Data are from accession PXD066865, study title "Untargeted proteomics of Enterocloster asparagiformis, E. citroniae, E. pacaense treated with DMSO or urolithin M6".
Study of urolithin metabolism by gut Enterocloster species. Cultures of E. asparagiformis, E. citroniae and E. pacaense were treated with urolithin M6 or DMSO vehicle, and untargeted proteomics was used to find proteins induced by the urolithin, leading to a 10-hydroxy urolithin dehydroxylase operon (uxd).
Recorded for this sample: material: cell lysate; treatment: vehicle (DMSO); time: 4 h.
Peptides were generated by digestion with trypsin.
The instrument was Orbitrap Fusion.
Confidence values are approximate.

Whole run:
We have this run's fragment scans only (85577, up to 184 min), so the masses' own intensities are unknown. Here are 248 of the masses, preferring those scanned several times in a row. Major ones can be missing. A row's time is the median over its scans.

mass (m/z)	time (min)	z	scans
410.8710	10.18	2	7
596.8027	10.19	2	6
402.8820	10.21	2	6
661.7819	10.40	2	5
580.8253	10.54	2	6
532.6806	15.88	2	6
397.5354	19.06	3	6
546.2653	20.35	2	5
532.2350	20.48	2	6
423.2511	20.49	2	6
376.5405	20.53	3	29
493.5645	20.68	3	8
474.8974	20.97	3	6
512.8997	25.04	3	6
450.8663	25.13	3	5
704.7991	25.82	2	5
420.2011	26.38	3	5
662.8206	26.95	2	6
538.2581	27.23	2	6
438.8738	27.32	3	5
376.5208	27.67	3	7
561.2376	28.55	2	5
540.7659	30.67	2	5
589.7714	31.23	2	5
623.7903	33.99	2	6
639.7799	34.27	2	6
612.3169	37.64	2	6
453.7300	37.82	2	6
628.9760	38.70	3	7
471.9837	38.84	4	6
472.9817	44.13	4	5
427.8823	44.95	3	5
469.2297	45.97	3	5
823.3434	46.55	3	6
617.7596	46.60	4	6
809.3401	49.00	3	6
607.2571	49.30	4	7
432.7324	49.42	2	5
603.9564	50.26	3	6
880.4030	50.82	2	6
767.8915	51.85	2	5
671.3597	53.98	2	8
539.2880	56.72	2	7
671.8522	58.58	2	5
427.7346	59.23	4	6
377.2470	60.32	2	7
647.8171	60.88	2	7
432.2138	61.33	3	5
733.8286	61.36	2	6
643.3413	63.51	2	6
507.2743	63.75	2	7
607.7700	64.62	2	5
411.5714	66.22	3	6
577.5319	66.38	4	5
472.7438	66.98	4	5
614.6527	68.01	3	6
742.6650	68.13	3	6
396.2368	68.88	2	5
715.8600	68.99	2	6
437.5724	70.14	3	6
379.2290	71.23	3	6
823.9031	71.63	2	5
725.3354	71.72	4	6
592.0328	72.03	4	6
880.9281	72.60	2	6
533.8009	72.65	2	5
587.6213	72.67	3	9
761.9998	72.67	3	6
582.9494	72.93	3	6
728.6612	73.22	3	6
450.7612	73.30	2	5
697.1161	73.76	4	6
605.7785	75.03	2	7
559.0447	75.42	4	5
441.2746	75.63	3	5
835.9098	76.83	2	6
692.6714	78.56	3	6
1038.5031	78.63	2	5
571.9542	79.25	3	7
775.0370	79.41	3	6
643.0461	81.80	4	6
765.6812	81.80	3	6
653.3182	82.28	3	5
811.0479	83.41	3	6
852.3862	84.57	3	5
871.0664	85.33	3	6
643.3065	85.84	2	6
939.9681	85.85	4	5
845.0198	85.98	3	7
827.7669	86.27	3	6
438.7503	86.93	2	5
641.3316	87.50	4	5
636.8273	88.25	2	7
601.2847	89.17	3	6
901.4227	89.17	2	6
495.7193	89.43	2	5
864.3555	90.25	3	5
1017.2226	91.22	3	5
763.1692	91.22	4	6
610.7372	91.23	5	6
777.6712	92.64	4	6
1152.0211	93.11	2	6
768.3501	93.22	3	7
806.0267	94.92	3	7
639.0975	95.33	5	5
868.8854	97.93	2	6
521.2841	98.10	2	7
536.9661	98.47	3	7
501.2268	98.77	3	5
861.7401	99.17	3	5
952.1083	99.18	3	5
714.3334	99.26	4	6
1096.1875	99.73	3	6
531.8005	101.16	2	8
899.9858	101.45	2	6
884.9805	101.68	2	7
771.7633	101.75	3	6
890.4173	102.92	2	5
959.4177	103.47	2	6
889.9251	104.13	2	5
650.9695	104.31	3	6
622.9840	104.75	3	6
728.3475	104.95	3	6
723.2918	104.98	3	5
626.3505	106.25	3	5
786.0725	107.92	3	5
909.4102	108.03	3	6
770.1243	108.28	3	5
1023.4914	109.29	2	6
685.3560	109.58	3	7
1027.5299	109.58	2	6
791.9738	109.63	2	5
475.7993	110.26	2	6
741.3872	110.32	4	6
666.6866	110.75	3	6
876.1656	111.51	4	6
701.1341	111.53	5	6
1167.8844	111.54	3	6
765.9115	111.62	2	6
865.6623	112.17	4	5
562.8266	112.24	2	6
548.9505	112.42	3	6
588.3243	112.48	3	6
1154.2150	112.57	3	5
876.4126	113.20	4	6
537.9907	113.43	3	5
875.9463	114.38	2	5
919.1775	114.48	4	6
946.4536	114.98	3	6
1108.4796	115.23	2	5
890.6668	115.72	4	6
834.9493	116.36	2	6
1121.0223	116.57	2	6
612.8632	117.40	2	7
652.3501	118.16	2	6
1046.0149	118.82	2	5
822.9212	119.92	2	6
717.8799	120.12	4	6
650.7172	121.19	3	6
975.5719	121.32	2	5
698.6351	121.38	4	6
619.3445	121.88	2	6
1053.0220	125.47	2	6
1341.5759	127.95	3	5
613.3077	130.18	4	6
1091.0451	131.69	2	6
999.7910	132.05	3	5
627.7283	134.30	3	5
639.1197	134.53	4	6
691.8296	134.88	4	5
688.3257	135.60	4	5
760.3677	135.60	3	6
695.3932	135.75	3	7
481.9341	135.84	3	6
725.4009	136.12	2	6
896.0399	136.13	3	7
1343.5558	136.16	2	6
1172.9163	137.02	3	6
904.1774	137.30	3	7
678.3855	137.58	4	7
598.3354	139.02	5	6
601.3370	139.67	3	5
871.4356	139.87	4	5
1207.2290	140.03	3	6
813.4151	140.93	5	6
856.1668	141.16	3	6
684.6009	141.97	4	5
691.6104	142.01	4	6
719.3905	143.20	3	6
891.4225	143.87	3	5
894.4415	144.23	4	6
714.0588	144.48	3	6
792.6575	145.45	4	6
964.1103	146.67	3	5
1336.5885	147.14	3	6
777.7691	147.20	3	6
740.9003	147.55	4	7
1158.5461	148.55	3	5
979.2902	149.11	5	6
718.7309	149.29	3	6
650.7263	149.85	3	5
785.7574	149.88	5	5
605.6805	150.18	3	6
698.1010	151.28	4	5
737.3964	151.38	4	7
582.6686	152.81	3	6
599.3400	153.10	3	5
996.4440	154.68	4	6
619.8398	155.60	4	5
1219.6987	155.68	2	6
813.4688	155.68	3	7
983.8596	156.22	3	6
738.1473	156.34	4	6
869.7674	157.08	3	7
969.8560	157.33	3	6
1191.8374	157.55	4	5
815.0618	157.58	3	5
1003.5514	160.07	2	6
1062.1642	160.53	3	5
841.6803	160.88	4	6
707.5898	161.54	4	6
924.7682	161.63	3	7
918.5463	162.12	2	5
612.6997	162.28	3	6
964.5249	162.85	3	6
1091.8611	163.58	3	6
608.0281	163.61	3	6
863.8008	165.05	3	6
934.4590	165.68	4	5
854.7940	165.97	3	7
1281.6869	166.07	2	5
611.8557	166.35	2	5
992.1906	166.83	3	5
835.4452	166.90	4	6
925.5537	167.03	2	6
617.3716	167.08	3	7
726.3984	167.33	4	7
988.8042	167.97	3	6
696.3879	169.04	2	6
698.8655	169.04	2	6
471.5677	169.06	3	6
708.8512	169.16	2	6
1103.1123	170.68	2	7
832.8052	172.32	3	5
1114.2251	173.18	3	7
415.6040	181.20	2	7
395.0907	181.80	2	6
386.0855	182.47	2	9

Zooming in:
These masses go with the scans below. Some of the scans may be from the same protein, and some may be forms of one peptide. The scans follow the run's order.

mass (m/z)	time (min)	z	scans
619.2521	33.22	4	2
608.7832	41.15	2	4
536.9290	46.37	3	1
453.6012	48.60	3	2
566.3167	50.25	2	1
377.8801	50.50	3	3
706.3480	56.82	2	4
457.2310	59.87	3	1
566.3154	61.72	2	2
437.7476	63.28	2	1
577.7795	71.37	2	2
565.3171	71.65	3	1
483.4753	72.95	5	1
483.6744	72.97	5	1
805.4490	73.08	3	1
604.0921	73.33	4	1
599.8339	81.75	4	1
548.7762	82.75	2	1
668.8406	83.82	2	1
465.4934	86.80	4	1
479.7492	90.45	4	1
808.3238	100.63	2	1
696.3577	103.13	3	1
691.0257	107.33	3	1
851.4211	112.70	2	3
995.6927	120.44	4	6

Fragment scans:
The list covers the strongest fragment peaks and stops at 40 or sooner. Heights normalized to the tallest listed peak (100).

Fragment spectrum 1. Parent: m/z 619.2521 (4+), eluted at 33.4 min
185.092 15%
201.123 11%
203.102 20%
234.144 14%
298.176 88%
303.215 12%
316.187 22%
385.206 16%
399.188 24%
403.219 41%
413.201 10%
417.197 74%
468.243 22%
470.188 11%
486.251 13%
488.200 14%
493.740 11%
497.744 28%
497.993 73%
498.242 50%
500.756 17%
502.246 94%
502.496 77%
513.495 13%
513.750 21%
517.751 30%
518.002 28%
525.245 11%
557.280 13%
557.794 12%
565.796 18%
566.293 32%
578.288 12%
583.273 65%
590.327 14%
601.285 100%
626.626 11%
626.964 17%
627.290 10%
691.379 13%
Leading candidate: none found

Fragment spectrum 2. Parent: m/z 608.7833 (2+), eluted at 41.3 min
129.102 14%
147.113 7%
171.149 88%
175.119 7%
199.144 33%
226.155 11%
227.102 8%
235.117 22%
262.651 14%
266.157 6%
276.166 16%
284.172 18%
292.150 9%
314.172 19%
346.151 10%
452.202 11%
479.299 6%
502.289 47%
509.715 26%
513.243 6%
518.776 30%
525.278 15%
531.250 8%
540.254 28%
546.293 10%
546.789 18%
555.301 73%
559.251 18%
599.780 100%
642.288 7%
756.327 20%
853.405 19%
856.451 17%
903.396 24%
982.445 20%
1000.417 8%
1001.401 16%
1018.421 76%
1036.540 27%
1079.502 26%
Leading candidate: VVDFNENDHK (confident, 99%)
Source protein: 4-hydroxy-3-methylbut-2-enyl diphosphate reductase (ispH, C0D1C6, [Clostridium] asparagiforme)
Fragment matches: y1-18 129.102, y1 147.113, a2 171.149, b2 199.144, y2 284.172, b3 314.172, y7^2 452.202, y8^2 509.715, y4 513.243, y9^2 559.251, p-18^2 599.780, y5 642.288, y6 756.327, y7 903.396, y8-18 1000.417, y8-17 1001.401, y8 1018.421

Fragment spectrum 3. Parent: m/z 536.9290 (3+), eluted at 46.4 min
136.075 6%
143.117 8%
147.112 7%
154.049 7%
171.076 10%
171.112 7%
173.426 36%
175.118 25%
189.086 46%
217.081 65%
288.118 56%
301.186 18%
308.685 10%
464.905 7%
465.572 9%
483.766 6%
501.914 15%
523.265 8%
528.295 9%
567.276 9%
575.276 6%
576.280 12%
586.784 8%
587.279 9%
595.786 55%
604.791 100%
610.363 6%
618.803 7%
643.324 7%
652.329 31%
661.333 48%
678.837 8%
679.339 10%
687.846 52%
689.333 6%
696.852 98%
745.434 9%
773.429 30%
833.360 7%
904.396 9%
Leading candidate: SEALGGSFEDRRER (fairly confident, 90%)
Source protein: Pyridine nucleotide-disulfide oxidoreductase (CLOSTASPAR_00586, C0CUD7, [Clostridium] asparagiforme)
Fragment matches: int(LG-28) 143.117, int(LG) 171.112, y1 175.118, a2 189.086, b2 217.081, b3 288.118, y4^2 308.685, y12^3 464.905, y9-18^2 567.276, y9^2 576.280, y10-18^2 595.786, y10^2 604.791, y11-18^2 652.329, y11^2 661.333, y12-18^2 687.846, y12^2 696.852

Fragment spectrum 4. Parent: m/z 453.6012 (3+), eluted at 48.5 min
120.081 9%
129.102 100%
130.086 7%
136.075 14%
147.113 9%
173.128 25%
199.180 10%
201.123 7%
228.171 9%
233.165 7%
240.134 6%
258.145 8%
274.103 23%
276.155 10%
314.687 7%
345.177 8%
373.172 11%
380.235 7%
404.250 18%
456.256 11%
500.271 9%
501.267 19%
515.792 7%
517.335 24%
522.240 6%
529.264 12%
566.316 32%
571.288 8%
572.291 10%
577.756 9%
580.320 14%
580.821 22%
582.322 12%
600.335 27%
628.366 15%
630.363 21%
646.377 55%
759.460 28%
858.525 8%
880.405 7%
Leading candidate: VKTGDVIEIKEK (confident, 99%)
Source protein: Small ribosomal subunit protein uS4 (rpsD, C0CVG0, [Clostridium] asparagiforme)
Fragment matches: y1-18 129.102, y1-17 130.086, y1 147.113, b2 228.171, y2-18 258.145, int(TGD) 274.103, y2 276.155, y5-18^2 314.687, int(TGDV) 373.172, y6^2 380.235, y3 404.250, int(EIKE) 500.271, b5 501.267, y9^2 515.792, y4 517.335, y10^2 566.316, b6-18 582.322, b6 600.335, y5-18 628.366, y11^2 630.363, y5 646.377, y6 759.460, y7 858.525

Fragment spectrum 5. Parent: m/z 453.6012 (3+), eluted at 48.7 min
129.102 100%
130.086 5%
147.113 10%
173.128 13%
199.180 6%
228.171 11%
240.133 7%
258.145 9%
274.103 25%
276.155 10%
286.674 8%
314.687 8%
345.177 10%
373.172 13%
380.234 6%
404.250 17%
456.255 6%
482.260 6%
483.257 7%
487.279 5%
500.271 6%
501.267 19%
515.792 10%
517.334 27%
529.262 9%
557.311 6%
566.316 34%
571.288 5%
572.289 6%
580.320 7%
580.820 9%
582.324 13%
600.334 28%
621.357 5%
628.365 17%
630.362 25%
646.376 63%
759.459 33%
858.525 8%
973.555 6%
The same precursor as scan 4 and at about the same time. Recurring here: scan 4's y4, y5, y6, y6^2, y7, y9^2, y10^2 and y11^2.
Leading candidate: VKTGDVIEIKEK (confident, 99%)
Source protein: Small ribosomal subunit protein uS4 (rpsD, C0CVG0, [Clostridium] asparagiforme)
Fragment matches: y1-18 129.102, y1-17 130.086, y1 147.113, b2 228.171, y2-18 258.145, int(TGD) 274.103, y2 276.155, y5-18^2 314.687, int(TGDV) 373.172, y6^2 380.234, y3 404.250, b5-18 483.257, y8^2 487.279, int(EIKE) 500.271, b5 501.267, y9^2 515.792, y4 517.334, y10-18^2 557.311, y10^2 566.316, b6-18 582.324, b6 600.334, y11-18^2 621.357, y5-18 628.365, y11^2 630.362, y5 646.376, y6 759.459, y7 858.525, y8 973.555

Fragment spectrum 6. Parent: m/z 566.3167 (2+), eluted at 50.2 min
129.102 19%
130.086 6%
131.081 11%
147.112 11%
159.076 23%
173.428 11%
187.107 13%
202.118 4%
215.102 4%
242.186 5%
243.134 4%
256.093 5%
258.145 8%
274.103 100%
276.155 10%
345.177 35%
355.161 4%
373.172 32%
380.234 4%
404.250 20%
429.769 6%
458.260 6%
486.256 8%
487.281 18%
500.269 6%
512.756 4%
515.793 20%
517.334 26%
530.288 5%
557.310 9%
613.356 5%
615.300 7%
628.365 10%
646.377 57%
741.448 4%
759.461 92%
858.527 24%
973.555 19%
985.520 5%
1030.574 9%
Against scan 4, this peptide measures about 227.16 Da lighter. The peaks in common include scan 4's y2, y3, y4, y5, y6, y6^2, y7 and y9^2. Shifted by that mass: that scan's b5 to 274.103 (b3 here), b6 to 373.172 (b4 here).
Leading candidate: TGDVIEIKEK (confident, 99%)
Source protein: Small ribosomal subunit protein uS4 (rpsD, C0CVG0, [Clostridium] asparagiforme)
Fragment matches: y1-18 129.102, y1-17 130.086, a2 131.081, y1 147.112, b2 159.076, int(DV-28) 187.107, int(DV) 215.102, int(IK) 242.186, int(IE) 243.134, b3-18 256.093, y2-18 258.145, b3 274.103, y2 276.155, a4 345.177, b4-18 355.161, b4 373.172, y6^2 380.234, y3 404.250, y7^2 429.769, a5 458.260, b5 486.256, y8^2 487.281, int(EIKE) 500.269, y9^2 515.793, y4 517.334, p-18^2 557.310, b6 615.300, y5-18 628.365, y5 646.377, y6-18 741.448, y6 759.461, y7 858.527, y8 973.555, b9 985.520, y9 1030.574

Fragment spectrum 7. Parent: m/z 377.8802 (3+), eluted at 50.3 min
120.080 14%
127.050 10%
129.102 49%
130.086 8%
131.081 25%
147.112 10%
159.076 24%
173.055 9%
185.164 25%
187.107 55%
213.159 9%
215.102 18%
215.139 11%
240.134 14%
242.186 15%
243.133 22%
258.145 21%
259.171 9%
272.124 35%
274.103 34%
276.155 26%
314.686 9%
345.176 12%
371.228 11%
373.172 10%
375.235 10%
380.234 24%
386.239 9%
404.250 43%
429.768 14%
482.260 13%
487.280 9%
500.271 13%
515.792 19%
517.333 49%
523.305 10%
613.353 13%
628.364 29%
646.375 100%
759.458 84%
The same neutral mass as scan 6, in a different charge state and at about the same time. Shared peaks include scan 6's y3, y4, y5, y6, y6^2, y7^2, y8^2 and y9^2.
Leading candidate: TGDVIEIKEK (confident, 99%)
Source protein: Small ribosomal subunit protein uS4 (rpsD, C0CVG0, [Clostridium] asparagiforme)
Fragment matches: y1-18 129.102, y1-17 130.086, a2 131.081, y1 147.112, b2 159.076, int(GD) 173.055, int(VI-28) 185.164, int(DV-28) 187.107, int(VI) 213.159, int(DV) 215.102, int(IE-28) 215.139, int(IK) 242.186, int(IE) 243.133, y2-18 258.145, y4^2 259.171, int(GDV) 272.124, b3 274.103, y2 276.155, y5-18^2 314.686, a4 345.176, y6-18^2 371.228, b4 373.172, y6^2 380.234, y3-18 386.239, y3 404.250, y7^2 429.768, y8^2 487.280, int(EIKE) 500.271, y9^2 515.792, y4 517.333, y5-18 628.364, y5 646.375, y6 759.458

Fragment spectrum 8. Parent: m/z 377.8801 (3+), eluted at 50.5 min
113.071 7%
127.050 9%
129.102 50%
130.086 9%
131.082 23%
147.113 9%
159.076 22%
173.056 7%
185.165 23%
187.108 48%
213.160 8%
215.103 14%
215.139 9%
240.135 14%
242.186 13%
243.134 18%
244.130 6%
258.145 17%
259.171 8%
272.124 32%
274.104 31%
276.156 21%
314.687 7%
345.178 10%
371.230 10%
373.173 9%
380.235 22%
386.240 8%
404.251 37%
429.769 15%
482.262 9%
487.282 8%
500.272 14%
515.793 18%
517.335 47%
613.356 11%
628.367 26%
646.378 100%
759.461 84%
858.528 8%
The same precursor as scan 7 and at about the same time. Shared peaks include that scan's y4, y4^2, y5, y6, y6^2, y7^2, y8^2 and y9^2.
Leading candidate: TGDVIEIKEK (confident, 99%)
Source protein: Small ribosomal subunit protein uS4 (rpsD, C0CVG0, [Clostridium] asparagiforme)
Fragment matches: y1-18 129.102, y1-17 130.086, a2 131.082, y1 147.113, b2 159.076, int(GD) 173.056, int(VI-28) 185.165, int(DV-28) 187.108, int(VI) 213.160, int(DV) 215.103, int(IE-28) 215.139, int(IK) 242.186, int(IE) 243.134, y2-18 258.145, y4^2 259.171, int(GDV) 272.124, b3 274.104, y2 276.156, y5-18^2 314.687, a4 345.178, y6-18^2 371.230, b4 373.173, y6^2 380.235, y3-18 386.240, y3 404.251, y7^2 429.769, y8^2 487.282, int(EIKE) 500.272, y9^2 515.793, y4 517.335, y5-18 628.367, y5 646.378, y6 759.461, y7 858.528

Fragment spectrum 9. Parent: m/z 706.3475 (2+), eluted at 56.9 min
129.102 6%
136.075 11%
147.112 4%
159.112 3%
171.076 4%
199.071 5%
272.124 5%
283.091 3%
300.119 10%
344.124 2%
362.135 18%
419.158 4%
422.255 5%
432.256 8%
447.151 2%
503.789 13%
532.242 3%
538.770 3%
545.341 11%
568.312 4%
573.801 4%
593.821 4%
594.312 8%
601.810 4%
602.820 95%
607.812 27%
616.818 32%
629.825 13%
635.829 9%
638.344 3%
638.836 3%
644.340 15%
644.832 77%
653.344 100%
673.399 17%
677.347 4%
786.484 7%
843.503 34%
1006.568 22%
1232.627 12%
Leading candidate: (+42.01)-M(+15.99)SEYGLQLREK (confident, 99%)
Source protein: Small ribosomal subunit protein uS4 (rpsD, C0CVG0, [Clostridium] asparagiforme)
Fragment matches: y1-18 129.102, immonium Y 136.075, y1 147.112, y7^2 422.255, y3 432.256, y8^2 503.789, y4 545.341, y9^2 568.312, y10-18^2 602.820, y5 673.399, y6 786.484, y7 843.503, y8 1006.568

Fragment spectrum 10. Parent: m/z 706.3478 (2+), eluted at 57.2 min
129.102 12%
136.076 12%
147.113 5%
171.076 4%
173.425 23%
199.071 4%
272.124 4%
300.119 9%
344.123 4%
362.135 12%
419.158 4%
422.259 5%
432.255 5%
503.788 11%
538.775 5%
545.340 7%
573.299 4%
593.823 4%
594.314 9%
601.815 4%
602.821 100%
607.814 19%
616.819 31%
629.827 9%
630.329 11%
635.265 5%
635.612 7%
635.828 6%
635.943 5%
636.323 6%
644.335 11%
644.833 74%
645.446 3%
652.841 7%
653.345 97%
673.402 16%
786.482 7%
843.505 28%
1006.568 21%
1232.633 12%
The same precursor as scan 9 and at about the same time. The peaks in common include that scan's y3, y4, y5, y6, y7, y7^2, y8 and y8^2.
Leading candidate: (+42.01)-M(+15.99)SEYGLQLREK (confident, 99%)
Source protein: Small ribosomal subunit protein uS4 (rpsD, C0CVG0, [Clostridium] asparagiforme)
Fragment matches: y1-18 129.102, immonium Y 136.076, y1 147.113, y7^2 422.259, y3 432.255, y8^2 503.788, y4 545.340, y10-18^2 602.821, y5 673.402, y6 786.482, y7 843.505, y8 1006.568

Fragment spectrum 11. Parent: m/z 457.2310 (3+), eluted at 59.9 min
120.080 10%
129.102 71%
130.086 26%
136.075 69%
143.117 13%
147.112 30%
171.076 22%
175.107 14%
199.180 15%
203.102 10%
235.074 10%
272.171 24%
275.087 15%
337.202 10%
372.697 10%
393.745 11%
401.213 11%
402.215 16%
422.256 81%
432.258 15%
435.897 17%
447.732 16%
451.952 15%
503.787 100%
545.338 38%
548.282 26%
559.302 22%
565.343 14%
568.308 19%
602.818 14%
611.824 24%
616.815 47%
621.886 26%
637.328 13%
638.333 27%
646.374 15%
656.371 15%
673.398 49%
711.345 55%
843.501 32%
Relative to scan 9, this peptide measures about 42.01 Da lighter. Recurring here: scan 9's y1, y3, y4, y5, y7, y7^2, y8^2 and y9^2.
Leading candidate: M(+15.99)SEYGLQLREK (confident, 99%)
Source protein: Small ribosomal subunit protein uS4 (rpsD, C0CVG0, [Clostridium] asparagiforme)
Fragment matches: y1-18 129.102, y1-17 130.086, immonium Y 136.075, y1 147.112, b2-64 171.076, b2 235.074, y5^2 337.202, y6^2 393.745, y7^2 422.256, y3 432.258, p-64^3 435.897, y8^2 503.787, y4 545.338, y9-18^2 559.302, y9^2 568.308, y10-18^2 602.818, y10^2 611.824, y5-17 656.371, y5 673.398, y7 843.501

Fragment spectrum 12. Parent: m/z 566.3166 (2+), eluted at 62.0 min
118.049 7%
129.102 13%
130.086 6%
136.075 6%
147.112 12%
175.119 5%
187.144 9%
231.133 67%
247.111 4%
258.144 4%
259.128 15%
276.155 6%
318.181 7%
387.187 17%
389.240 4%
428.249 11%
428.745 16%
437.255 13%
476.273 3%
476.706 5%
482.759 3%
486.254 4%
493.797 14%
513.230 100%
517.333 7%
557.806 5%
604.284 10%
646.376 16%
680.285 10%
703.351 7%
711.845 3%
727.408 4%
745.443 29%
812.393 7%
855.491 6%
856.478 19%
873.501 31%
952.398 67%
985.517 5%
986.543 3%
Same neutral mass as scan 7, in a different charge state, but 12 min later. The peaks in common include that scan's y1, y2, y4 and y5.
Leading candidate: TGDVIEIKEK (tentative, 55%); TGDIVEIKEK (doubtful, 30%)
Source protein: Small ribosomal subunit protein uS4 (rpsD, C0CVG0, [Clostridium] asparagiforme), if the peptide is right
Fragment matches for the first candidate: y1-18 129.102, y1-17 130.086, y1 147.112, y2-18 258.144, y2-17 259.128, y2 276.155, b8^2 428.745, b5 486.254, y4 517.333, p-17^2 557.806, y5 646.376, b8 856.478, b9 985.517

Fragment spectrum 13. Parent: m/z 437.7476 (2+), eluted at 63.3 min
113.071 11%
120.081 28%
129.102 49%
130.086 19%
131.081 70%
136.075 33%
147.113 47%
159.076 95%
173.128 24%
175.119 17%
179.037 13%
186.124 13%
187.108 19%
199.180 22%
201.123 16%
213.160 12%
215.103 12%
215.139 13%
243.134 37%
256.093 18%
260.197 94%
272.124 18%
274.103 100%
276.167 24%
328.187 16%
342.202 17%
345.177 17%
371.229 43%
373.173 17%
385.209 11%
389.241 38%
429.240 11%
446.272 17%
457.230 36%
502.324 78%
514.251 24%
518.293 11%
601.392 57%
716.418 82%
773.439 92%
Against scan 8, the neutral mass is about 257.14 Da lighter. The peaks in common include that scan's b2, b3, b4 and y1. Moved by the same mass: scan 8's y4 to 260.197 (y2 here), y5 to 389.241 (y3 here), y6 to 502.324 (y4 here), y7 to 601.392 (y5 here).
Leading candidate: TGDVIEIK (confident, 99%)
Source protein: Small ribosomal subunit protein uS4 (rpsD, C0CVG0, [Clostridium] asparagiforme)
Fragment matches: y1-18 129.102, y1-17 130.086, a2 131.081, y1 147.113, b2 159.076, int(DV-28) 187.108, int(VI) 213.160, int(DV) 215.103, int(IE-28) 215.139, int(IE) 243.134, b3-18 256.093, y2 260.197, int(GDV) 272.124, b3 274.103, int(DVI) 328.187, int(VIE) 342.202, a4 345.177, y3-18 371.229, b4 373.173, int(GDVI) 385.209, y3 389.241, int(DVIE) 457.230, y4 502.324, y5 601.392, y6 716.418, y7 773.439

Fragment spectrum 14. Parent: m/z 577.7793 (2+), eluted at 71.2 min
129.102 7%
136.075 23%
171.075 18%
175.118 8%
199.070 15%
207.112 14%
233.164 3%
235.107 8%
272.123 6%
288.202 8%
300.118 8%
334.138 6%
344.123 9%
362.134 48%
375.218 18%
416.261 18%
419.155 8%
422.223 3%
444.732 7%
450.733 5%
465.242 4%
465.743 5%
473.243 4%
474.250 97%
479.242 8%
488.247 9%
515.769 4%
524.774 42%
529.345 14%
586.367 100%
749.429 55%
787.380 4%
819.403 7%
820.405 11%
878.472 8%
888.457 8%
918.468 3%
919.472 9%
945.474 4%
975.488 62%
Relative to scan 9, the neutral mass is about 257.14 Da lighter. Shifted by that mass: that scan's y3 to 175.118 (y1 here), y4 to 288.202 (y2 here), y5 to 416.261 (y3 here), y6 to 529.345 (y4 here), y7 to 586.367 (y5 here).
Leading candidate: (+42.01)-M(+15.99)SEYGLQLR (confident, 99%)
Source protein: Small ribosomal subunit protein uS4 (rpsD, C0CVG0, [Clostridium] asparagiforme)
Fragment matches: immonium Y 136.075, y1 175.118, y2 288.202, y6^2 375.218, y3 416.261, y8-18^2 474.250, y4 529.345, y5 586.367, y6 749.429, y7 878.472

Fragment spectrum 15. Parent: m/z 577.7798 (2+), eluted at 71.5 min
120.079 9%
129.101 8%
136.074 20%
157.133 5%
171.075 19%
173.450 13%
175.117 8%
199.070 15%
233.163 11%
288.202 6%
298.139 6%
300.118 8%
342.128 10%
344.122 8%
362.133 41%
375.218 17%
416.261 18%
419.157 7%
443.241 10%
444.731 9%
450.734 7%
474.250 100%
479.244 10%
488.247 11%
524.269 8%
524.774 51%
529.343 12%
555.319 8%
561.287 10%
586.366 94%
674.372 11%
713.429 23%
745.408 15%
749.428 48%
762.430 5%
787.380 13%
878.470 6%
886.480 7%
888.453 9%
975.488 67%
Same precursor as scan 14 and at about the same time. Recurring here: scan 14's y1, y2, y3, y4, y5, y6, y6^2 and y7.
Leading candidate: (+42.01)-M(+15.99)SEYGLQLR (confident, 99%)
Source protein: Small ribosomal subunit protein uS4 (rpsD, C0CVG0, [Clostridium] asparagiforme)
Fragment matches: immonium Y 136.074, y1 175.117, y2 288.202, b3-64 342.128, y6^2 375.218, y3 416.261, y8-18^2 474.250, y4 529.343, y5 586.366, y6 749.428, y7 878.470

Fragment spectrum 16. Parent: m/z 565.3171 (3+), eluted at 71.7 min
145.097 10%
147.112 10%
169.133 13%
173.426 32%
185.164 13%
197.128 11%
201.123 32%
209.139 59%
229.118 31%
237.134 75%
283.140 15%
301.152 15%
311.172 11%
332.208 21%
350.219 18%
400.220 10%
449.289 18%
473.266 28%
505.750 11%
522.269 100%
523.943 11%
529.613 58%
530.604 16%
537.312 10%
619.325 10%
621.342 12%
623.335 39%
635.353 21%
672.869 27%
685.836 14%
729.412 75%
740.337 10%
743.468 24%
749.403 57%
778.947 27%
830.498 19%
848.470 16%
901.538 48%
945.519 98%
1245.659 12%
Leading candidate: HVLVN(+0.98)GKPVNIPSYR (fairly confident, 95%)
Source protein: Small ribosomal subunit protein uS4 (rpsD, C0CVG0, [Clostridium] asparagiforme)
Fragment matches: int(PV-28) 169.133, int(PV) 197.128, a2 209.139, b2 237.134, int(N(+0.98)GK) 301.152, b6^2 311.172, b3-18 332.208, b3 350.219, int(VN(+0.98)GK) 400.220, b4 449.289, y8^2 473.266, y4 522.269, y9^2 537.312, b6 621.342, y11^2 623.335, y5 635.353, y12^2 672.869, y13^2 729.412, y6 749.403, y14^2 778.947, y7 848.470, y8 945.519, y11 1245.659

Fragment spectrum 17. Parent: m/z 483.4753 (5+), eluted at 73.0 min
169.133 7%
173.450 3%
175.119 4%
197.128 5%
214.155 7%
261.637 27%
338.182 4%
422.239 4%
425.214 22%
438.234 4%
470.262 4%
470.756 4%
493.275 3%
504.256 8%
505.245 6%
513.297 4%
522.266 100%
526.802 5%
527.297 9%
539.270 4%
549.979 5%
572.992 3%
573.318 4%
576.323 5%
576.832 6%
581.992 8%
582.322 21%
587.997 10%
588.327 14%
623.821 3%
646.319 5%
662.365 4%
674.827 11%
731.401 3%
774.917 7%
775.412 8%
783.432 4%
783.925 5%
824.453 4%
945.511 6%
Leading candidate: QIVDHKHVLVNGKPVNIPSYR (fairly confident, 90%)
Source protein: Small ribosomal subunit protein uS4 (rpsD, C0CVG0, [Clostridium] asparagiforme)
Fragment matches: int(PV-28) 169.133, y1 175.119, int(PV) 197.128, a2 214.155, y4^2 261.637, y2 338.182, y3 425.214, b4-18 438.234, b8-18^2 470.262, b8-17^2 470.756, y4-18 504.256, y4-17 505.245, y4 522.266, b9-18^2 526.802, b9-17^2 527.297, b10-17^2 576.832, b12-17^2 662.365, y8 945.511

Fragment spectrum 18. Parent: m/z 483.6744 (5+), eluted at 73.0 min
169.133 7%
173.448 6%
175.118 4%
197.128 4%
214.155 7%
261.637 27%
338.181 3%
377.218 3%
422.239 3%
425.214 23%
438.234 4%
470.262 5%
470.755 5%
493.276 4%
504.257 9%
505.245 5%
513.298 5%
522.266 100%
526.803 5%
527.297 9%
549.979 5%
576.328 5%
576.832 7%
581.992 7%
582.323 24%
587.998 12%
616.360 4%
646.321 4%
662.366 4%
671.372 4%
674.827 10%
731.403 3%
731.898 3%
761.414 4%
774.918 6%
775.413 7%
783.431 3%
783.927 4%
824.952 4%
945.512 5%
Leading candidate: QIVDHKHVLVNGKPVNIPSYR at M+1 (leaning, 70%); QIVDHKHVLVN(+0.98)GKPVNIPSYR (doubtful, 20%)
Source protein: Small ribosomal subunit protein uS4 (rpsD, C0CVG0, [Clostridium] asparagiforme)
Fragment matches for the first candidate: int(PV-28) 169.133, y1 175.118, int(PV) 197.128, a2 214.155, y4^2 261.637, y2 338.181, y3 425.214, b4-18 438.234, b8-18^2 470.262, b8-17^2 470.755, y4-18 504.257, y4-17 505.245, y4 522.266, b9-18^2 526.803, b9-17^2 527.297, b10-17^2 576.832, b12-17^2 662.366, y8 945.512

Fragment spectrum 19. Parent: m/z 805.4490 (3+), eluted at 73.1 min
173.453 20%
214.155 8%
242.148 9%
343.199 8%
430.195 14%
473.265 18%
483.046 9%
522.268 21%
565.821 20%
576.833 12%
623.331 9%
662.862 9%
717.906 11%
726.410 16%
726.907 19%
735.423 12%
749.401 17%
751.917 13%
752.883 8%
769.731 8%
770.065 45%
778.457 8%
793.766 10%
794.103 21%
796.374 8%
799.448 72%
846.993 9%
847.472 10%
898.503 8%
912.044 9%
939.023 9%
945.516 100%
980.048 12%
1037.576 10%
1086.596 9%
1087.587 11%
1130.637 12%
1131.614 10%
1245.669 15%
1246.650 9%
Compared with scan 16, the neutral mass is about 720.40 Da heavier. Recurring here: scan 16's y4, y6, y8, y8^2, y11 and y11^2.
Leading candidate: QIVDHKHVLVN(+0.98)GKPVNIPSYR (fairly confident, 90%)
Source protein: Small ribosomal subunit protein uS4 (rpsD, C0CVG0, [Clostridium] asparagiforme)
Fragment matches: a2 214.155, b2 242.148, y8^2 473.265, y4 522.268, y10^2 565.821, b10-17^2 576.833, y11^2 623.331, b12-17^2 662.862, b13-18^2 726.410, b13-17^2 726.907, b13^2 735.423, y6 749.401, p-18^3 799.448, y15^2 847.472, y8 945.516, y17^2 980.048, y18^2 1037.576, y10 1130.637, y11 1245.669

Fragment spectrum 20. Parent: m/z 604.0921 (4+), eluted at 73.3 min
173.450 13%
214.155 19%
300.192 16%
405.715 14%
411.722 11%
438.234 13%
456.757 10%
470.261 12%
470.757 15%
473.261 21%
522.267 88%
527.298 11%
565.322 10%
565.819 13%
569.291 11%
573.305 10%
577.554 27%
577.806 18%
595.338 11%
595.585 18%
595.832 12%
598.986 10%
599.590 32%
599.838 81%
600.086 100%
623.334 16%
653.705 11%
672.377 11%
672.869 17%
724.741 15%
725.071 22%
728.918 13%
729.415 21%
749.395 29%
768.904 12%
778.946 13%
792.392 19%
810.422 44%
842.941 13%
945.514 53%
Against scan 19, the neutral mass is about 0.99 Da lighter. The peaks in common include scan 19's y4, y6, y8, y8^2 and y10^2.
Leading candidate: QIVDHKHVLVNGKPVNIPSYR (fairly confident, 90%)
Source protein: Small ribosomal subunit protein uS4 (rpsD, C0CVG0, [Clostridium] asparagiforme)
Fragment matches: a2 214.155, b4-18 438.234, b8-18^2 470.261, b8-17^2 470.757, y8^2 473.261, y4 522.267, b9-17^2 527.298, y10^2 565.819, p-18^4 599.590, p-17^4 599.838, p-17^4 M+1 600.086, y12^2 672.377, y19^3 724.741, y19^3 M+1 725.071, y13^2 728.918, y13^2 M+1 729.415, y6 749.395, y8 945.514

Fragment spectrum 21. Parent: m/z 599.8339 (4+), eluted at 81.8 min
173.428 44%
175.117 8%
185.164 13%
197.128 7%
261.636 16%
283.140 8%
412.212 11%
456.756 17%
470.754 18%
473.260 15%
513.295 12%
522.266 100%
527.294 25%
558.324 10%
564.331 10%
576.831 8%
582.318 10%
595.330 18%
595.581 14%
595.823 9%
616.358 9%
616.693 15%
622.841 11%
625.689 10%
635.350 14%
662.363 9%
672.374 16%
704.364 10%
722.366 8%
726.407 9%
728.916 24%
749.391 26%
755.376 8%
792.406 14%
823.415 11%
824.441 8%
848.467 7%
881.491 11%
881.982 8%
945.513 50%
Relative to scan 20, this peptide measures about 17.03 Da lighter. Shared peaks include that scan's y4, y6, y8, y8^2, y12^2 and y13^2.
Leading candidate: (-17.03)-QIVDHKHVLVNGKPVNIPSYR (confident, 99%)
Source protein: Small ribosomal subunit protein uS4 (rpsD, C0CVG0, [Clostridium] asparagiforme)
Fragment matches: y1 175.117, a2 197.128, y4^2 261.636, b7-18^2 412.212, b8^2 470.754, y8^2 473.260, y4 522.266, b9^2 527.294, b10^2 576.831, p-18^4 595.330, p-17^4 595.581, y11^2 622.841, b17^3 625.689, y5 635.350, b12^2 662.363, y12^2 672.374, b6 704.364, b13^2 726.407, y13^2 728.916, y6 749.391, b7-18 823.415, y7 848.467, b16^2 881.491, y8 945.513

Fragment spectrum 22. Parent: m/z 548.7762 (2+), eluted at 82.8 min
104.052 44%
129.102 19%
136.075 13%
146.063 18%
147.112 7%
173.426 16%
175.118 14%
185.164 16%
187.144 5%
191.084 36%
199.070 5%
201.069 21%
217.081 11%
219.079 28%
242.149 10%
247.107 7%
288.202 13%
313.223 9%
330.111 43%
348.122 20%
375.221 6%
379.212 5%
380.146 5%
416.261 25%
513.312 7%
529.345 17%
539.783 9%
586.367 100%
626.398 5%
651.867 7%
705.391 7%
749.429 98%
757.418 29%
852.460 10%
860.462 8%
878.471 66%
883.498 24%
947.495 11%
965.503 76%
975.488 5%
Relative to scan 14, this peptide measures about 58.01 Da lighter. Shared peaks include that scan's y1, y2, y3, y4, y5, y6, y6^2 and y7.
Leading candidate: MSEYGLQLR (confident, 99%)
Source protein: Small ribosomal subunit protein uS4 (rpsD, C0CVG0, [Clostridium] asparagiforme)
Fragment matches: immonium M 104.052, immonium Y 136.075, y1 175.118, a2 191.084, int(SE-18) 199.070, b2-18 201.069, int(SE) 217.081, b2 219.079, int(LQ) 242.149, y2 288.202, b3-18 330.111, b3 348.122, y6^2 375.221, int(SEY) 380.146, y3 416.261, y4 529.345, y5 586.367, y6 749.429, y7-18 860.462, y7 878.471, y8-18 947.495, y8 965.503

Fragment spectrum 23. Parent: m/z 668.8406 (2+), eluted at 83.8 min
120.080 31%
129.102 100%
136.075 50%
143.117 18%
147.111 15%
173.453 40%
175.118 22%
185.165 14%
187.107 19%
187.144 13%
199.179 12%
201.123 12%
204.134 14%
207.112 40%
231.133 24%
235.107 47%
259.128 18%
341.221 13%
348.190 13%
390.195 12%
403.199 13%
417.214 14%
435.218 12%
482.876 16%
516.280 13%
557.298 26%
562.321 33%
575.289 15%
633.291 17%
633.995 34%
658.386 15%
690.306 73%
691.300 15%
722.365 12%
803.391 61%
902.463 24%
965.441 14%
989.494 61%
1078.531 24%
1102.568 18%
Leading candidate: AYISVLGNEDAGK (confident, 99%)
Source protein: Ribosome-binding factor A (rbfA, C0D3R1, [Clostridium] asparagiforme)
Fragment matches: y1-18 129.102, immonium Y 136.075, y1 147.111, y2-17 187.107, int(IS) 201.123, y2 204.134, a2 207.112, b2 235.107, b3 348.190, y4 390.195, b4-18 417.214, b4 435.218, b5-18 516.280, y6 633.291, y7 690.306, y8 803.391, y9 902.463, y10 989.494, y11 1102.568

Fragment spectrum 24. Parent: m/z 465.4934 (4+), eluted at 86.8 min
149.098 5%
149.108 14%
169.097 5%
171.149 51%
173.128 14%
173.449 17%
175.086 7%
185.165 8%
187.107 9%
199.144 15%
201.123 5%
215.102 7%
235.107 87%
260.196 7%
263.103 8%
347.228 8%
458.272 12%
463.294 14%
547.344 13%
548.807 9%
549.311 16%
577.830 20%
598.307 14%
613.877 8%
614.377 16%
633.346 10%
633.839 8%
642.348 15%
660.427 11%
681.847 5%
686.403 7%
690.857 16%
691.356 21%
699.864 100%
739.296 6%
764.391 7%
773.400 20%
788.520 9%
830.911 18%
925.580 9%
Relative to scan 2, this peptide measures about 642.39 Da heavier. Recurring here: that scan's b2. Shifted by that mass, divided by the ion's charge: that scan's y7^2 to 773.400 (y13^2 here), y8^2 to 830.911 (y14^2 here).
Leading candidate: VVDFN(+0.98)ENDHKISLSIK (confident, 98%)
Source protein: 4-hydroxy-3-methylbut-2-enyl diphosphate reductase (ispH, C0D1C6, [Clostridium] asparagiforme)
Fragment matches: a2 171.149, int(IS-28) 173.128, int(VD-28) 187.107, b2 199.144, int(IS) 201.123, int(VD) 215.102, int(DF-28) 235.107, y2 260.196, int(DF) 263.103, y3 347.228, y8^2 463.294, y5 547.344, y10^2 577.830, y11-18^2 633.346, y11-17^2 633.839, y11^2 642.348, y6 660.427, y12-18^2 690.857, y12-17^2 691.356, y12^2 699.864, y13-18^2 764.391, y13^2 773.400, y7 788.520, y14^2 830.911, y8 925.580

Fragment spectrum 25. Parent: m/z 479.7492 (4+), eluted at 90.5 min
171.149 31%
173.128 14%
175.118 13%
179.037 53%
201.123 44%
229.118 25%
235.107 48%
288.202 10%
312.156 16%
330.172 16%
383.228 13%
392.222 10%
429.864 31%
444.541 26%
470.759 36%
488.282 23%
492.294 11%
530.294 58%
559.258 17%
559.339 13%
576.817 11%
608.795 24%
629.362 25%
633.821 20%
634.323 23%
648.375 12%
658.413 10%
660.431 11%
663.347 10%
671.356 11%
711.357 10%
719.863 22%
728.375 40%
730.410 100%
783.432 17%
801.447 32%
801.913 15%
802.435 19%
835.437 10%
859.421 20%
Leading candidate: VVDFNENDHK(+58.01)ISLSIK (tentative, 40%); another sequence or form (tentative, 60%)
Source protein: 4-hydroxy-3-methylbut-2-enyl diphosphate reductase (ispH, C0D1C6, [Clostridium] asparagiforme), if the peptide is right
Fragment matches: a2 171.149, y8^2 492.294, y6 660.431, y11^2 671.356, y12-17^2 719.863, y12^2 728.375, y13^2 801.913, y14^2 859.421

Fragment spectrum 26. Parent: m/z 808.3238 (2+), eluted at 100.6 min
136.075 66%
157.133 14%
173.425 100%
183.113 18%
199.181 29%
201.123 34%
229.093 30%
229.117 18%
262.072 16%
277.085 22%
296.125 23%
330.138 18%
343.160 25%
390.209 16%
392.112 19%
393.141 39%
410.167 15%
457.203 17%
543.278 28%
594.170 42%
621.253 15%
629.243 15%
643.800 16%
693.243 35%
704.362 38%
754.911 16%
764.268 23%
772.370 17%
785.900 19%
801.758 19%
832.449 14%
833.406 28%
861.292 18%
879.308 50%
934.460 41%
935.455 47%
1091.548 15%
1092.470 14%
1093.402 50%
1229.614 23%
Leading candidate: M(+15.99)EDSDVADVDINNY (confident, 99%)
Source protein: 4-hydroxy-3-methylbut-2-enyl diphosphate reductase (ispH, C0D1C6, [Clostridium] asparagiforme)
Fragment matches: immonium Y 136.075, b2 277.085, y2 296.125, int(DIN) 343.160, b3 392.112, y3-17 393.141, y3 410.167, int(DINN) 457.203, b5 594.170, y5-17 621.253, b6-64 629.243, b6 693.243, b7 764.268, b8-18 861.292, b8 879.308, b10 1093.402

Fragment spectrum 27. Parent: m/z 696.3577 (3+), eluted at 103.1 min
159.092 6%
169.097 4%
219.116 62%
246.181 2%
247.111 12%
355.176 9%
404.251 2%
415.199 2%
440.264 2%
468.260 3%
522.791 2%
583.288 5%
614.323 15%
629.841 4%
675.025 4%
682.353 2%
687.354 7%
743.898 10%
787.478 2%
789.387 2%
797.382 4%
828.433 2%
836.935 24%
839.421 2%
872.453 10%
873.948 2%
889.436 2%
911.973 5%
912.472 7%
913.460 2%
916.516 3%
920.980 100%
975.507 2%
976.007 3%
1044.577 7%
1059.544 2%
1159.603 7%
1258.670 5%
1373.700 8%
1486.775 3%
Leading candidate: M(+15.99)VPAWLDVDQENLRGTVK (confident, 99%)
Source protein: Small ribosomal subunit protein uS4 (rpsD, C0CVG0, [Clostridium] asparagiforme)
Fragment matches: immonium W 159.092, int(PA) 169.097, a2 219.116, y2 246.181, b2 247.111, int(PAW) 355.176, y4 404.251, b4 415.199, int(PAWL) 468.260, y9^2 522.791, int(PAWLD) 583.288, y16^3 614.323, y11^2 629.841, p-64^3 675.025, int(PAWLDV) 682.353, y12^2 687.354, y13^2 743.898, y7 787.478, y14^2 836.935, y15^2 872.453, y16-18^2 911.973, y16-17^2 912.472, y8 916.516, y16^2 920.980, y9 1044.577, y10 1159.603, y11 1258.670, y12 1373.700, y13 1486.775

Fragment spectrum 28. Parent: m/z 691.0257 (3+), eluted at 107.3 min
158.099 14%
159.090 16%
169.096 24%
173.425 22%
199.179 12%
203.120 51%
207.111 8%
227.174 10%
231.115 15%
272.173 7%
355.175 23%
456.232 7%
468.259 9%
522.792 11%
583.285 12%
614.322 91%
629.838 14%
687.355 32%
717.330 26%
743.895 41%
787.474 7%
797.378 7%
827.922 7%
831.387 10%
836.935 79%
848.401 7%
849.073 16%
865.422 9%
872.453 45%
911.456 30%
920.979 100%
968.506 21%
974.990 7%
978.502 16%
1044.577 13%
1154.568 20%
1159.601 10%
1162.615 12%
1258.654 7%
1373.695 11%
Against scan 27, the neutral mass is about 16.00 Da lighter. Shared peaks include scan 27's y11^2, y12, y12^2, y13^2, y14^2, y15^2, y16^2 and y16^3. Moved by the same mass: that scan's b2 to 231.115.
Leading candidate: MVPAWLDVDQENLRGTVK (confident, 99%)
Source protein: Small ribosomal subunit protein uS4 (rpsD, C0CVG0, [Clostridium] asparagiforme)
Fragment matches: immonium W 159.090, int(PA) 169.096, a2 203.120, b2 231.115, int(PAW) 355.175, int(PAWL) 468.259, y9^2 522.792, int(PAWLD) 583.285, y16^3 614.322, y11^2 629.838, y12^2 687.355, y13^2 743.895, y7 787.474, y14-18^2 827.922, y14^2 836.935, y15^2 872.453, y16^2 920.979, y9 1044.577, y10 1159.601, y12 1373.695

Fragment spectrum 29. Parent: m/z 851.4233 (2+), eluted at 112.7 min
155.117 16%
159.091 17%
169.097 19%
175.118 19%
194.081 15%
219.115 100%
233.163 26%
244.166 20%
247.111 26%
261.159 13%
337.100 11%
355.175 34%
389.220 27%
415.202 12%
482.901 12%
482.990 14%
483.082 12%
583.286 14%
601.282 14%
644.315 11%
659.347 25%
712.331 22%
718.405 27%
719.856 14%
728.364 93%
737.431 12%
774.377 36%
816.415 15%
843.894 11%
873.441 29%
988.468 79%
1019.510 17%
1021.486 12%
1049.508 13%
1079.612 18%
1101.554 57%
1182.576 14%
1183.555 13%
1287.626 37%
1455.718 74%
Against scan 27, the neutral mass is about 385.22 Da lighter. The peaks in common include scan 27's b2 and b4. Shifted by that mass: that scan's y9 to 659.347 (y5 here), y10 to 774.377 (y6 here), y11 to 873.441 (y7 here), y12 to 988.468 (y8 here), y13 to 1101.554 (y9 here).
Leading candidate: M(+15.99)VPAWLDVDQENLR (fairly confident, 90%)
Source protein: Small ribosomal subunit protein uS4 (rpsD, C0CVG0, [Clostridium] asparagiforme)
Fragment matches: immonium W 159.091, int(PA) 169.097, y1 175.118, a2 219.115, b2 247.111, int(PAW) 355.175, b4 415.202, int(PAWLD) 583.286, b5 601.282, y10^2 644.315, y5 659.347, y12-17^2 719.856, y12^2 728.364, y6 774.377, y7 873.441, y8 988.468, y9 1101.554, y10 1287.626, y12 1455.718

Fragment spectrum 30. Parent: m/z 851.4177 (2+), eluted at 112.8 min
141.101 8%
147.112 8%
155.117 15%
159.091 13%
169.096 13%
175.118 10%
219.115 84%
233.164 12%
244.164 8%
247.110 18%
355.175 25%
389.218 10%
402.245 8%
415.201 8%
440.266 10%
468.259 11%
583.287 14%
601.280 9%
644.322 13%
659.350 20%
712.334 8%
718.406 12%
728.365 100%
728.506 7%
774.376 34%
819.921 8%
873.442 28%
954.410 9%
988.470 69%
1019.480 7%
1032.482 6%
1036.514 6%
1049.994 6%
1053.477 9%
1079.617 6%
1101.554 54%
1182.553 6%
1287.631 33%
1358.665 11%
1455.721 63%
The same precursor as scan 29 and at about the same time. Recurring here: that scan's y6, y7, y8, y9, y10, y10^2, y12 and y12^2.
Leading candidate: M(+15.99)VPAWLDVDQENLR (confident, 99%)
Source protein: Small ribosomal subunit protein uS4 (rpsD, C0CVG0, [Clostridium] asparagiforme)
Fragment matches: int(PA-28) 141.101, immonium W 159.091, int(PA) 169.096, y1 175.118, a2 219.115, b2 247.110, int(PAW) 355.175, y3 402.245, b4 415.201, int(PAWL) 468.259, int(PAWLD) 583.287, b5 601.280, y10^2 644.322, y5 659.350, y12^2 728.365, y6 774.376, y7 873.442, y8 988.470, y9 1101.554, y10 1287.631, y11 1358.665, y12 1455.721

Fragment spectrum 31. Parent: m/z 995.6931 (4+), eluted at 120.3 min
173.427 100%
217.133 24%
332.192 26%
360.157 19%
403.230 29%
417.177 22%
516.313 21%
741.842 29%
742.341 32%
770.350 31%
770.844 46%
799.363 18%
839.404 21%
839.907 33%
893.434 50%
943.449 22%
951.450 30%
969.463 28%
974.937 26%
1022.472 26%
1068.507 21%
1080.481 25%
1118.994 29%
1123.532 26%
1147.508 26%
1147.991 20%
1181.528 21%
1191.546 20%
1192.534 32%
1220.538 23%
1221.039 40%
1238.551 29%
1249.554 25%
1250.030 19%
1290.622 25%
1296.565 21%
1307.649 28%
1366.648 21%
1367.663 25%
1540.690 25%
Leading candidate: none found

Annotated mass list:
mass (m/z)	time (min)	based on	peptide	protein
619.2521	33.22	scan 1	unlabelled	-
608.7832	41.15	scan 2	VVDFNENDHK	ispH
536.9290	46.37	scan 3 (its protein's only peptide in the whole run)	SEALGGSFEDRRER	Pyridine nucleotide-disulfide oxidoreductase (C0CUD7) (rests on one peptide)
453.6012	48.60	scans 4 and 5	VKTGDVIEIKEK	rpsD
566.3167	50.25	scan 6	TGDVIEIKEK	rpsD
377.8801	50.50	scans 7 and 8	TGDVIEIKEK	rpsD
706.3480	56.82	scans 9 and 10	(+42.01)-M(+15.99)SEYGLQLREK	rpsD
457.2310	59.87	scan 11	M(+15.99)SEYGLQLREK	rpsD
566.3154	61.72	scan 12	TGDVIEIKEK (uncertain)	rpsD, if the peptide is right
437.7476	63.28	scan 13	TGDVIEIK	rpsD
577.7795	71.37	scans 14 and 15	(+42.01)-M(+15.99)SEYGLQLR	rpsD
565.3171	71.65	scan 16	HVLVN(+0.98)GKPVNIPSYR	rpsD
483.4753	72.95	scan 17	QIVDHKHVLVNGKPVNIPSYR	rpsD
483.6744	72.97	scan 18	QIVDHKHVLVNGKPVNIPSYR at M+1 (uncertain)	rpsD
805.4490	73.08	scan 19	QIVDHKHVLVN(+0.98)GKPVNIPSYR	rpsD
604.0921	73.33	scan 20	QIVDHKHVLVNGKPVNIPSYR	rpsD
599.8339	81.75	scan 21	(-17.03)-QIVDHKHVLVNGKPVNIPSYR	rpsD
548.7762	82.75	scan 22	MSEYGLQLR	rpsD
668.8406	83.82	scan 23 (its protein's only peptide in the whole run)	AYISVLGNEDAGK	rbfA (rests on one peptide)
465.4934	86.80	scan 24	VVDFN(+0.98)ENDHKISLSIK	ispH
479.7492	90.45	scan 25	VVDFNENDHK(+58.01)ISLSIK (only a guess)	ispH, if the peptide is right
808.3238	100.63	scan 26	M(+15.99)EDSDVADVDINNY	ispH
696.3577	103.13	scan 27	M(+15.99)VPAWLDVDQENLRGTVK	rpsD
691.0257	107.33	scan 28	MVPAWLDVDQENLRGTVK	rpsD
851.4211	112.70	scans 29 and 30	M(+15.99)VPAWLDVDQENLR	rpsD
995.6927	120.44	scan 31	unlabelled	-

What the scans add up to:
- Scans 2, 24 and 26: 3 peptides of 4-hydroxy-3-methylbut-2-enyl diphosphate reductase (ispH, C0D1C6, [Clostridium] asparagiforme). These scans cover residues 622-637 and 647-660 of its 660 residues. Scan 25 may belong here too.
- Scans 4, 5, 6, 7, 8, 9, 10, 11, 13, 14, 15, 16, 17, 18, 19, 20, 21, 22, 27, 28, 29 and 30: 9 peptides of Small ribosomal subunit protein uS4 (rpsD, C0CVG0, [Clostridium] asparagiforme). These scans cover residues 1-11, 69-101 and 119-136 of its 159 residues. Scan 12 may belong here too.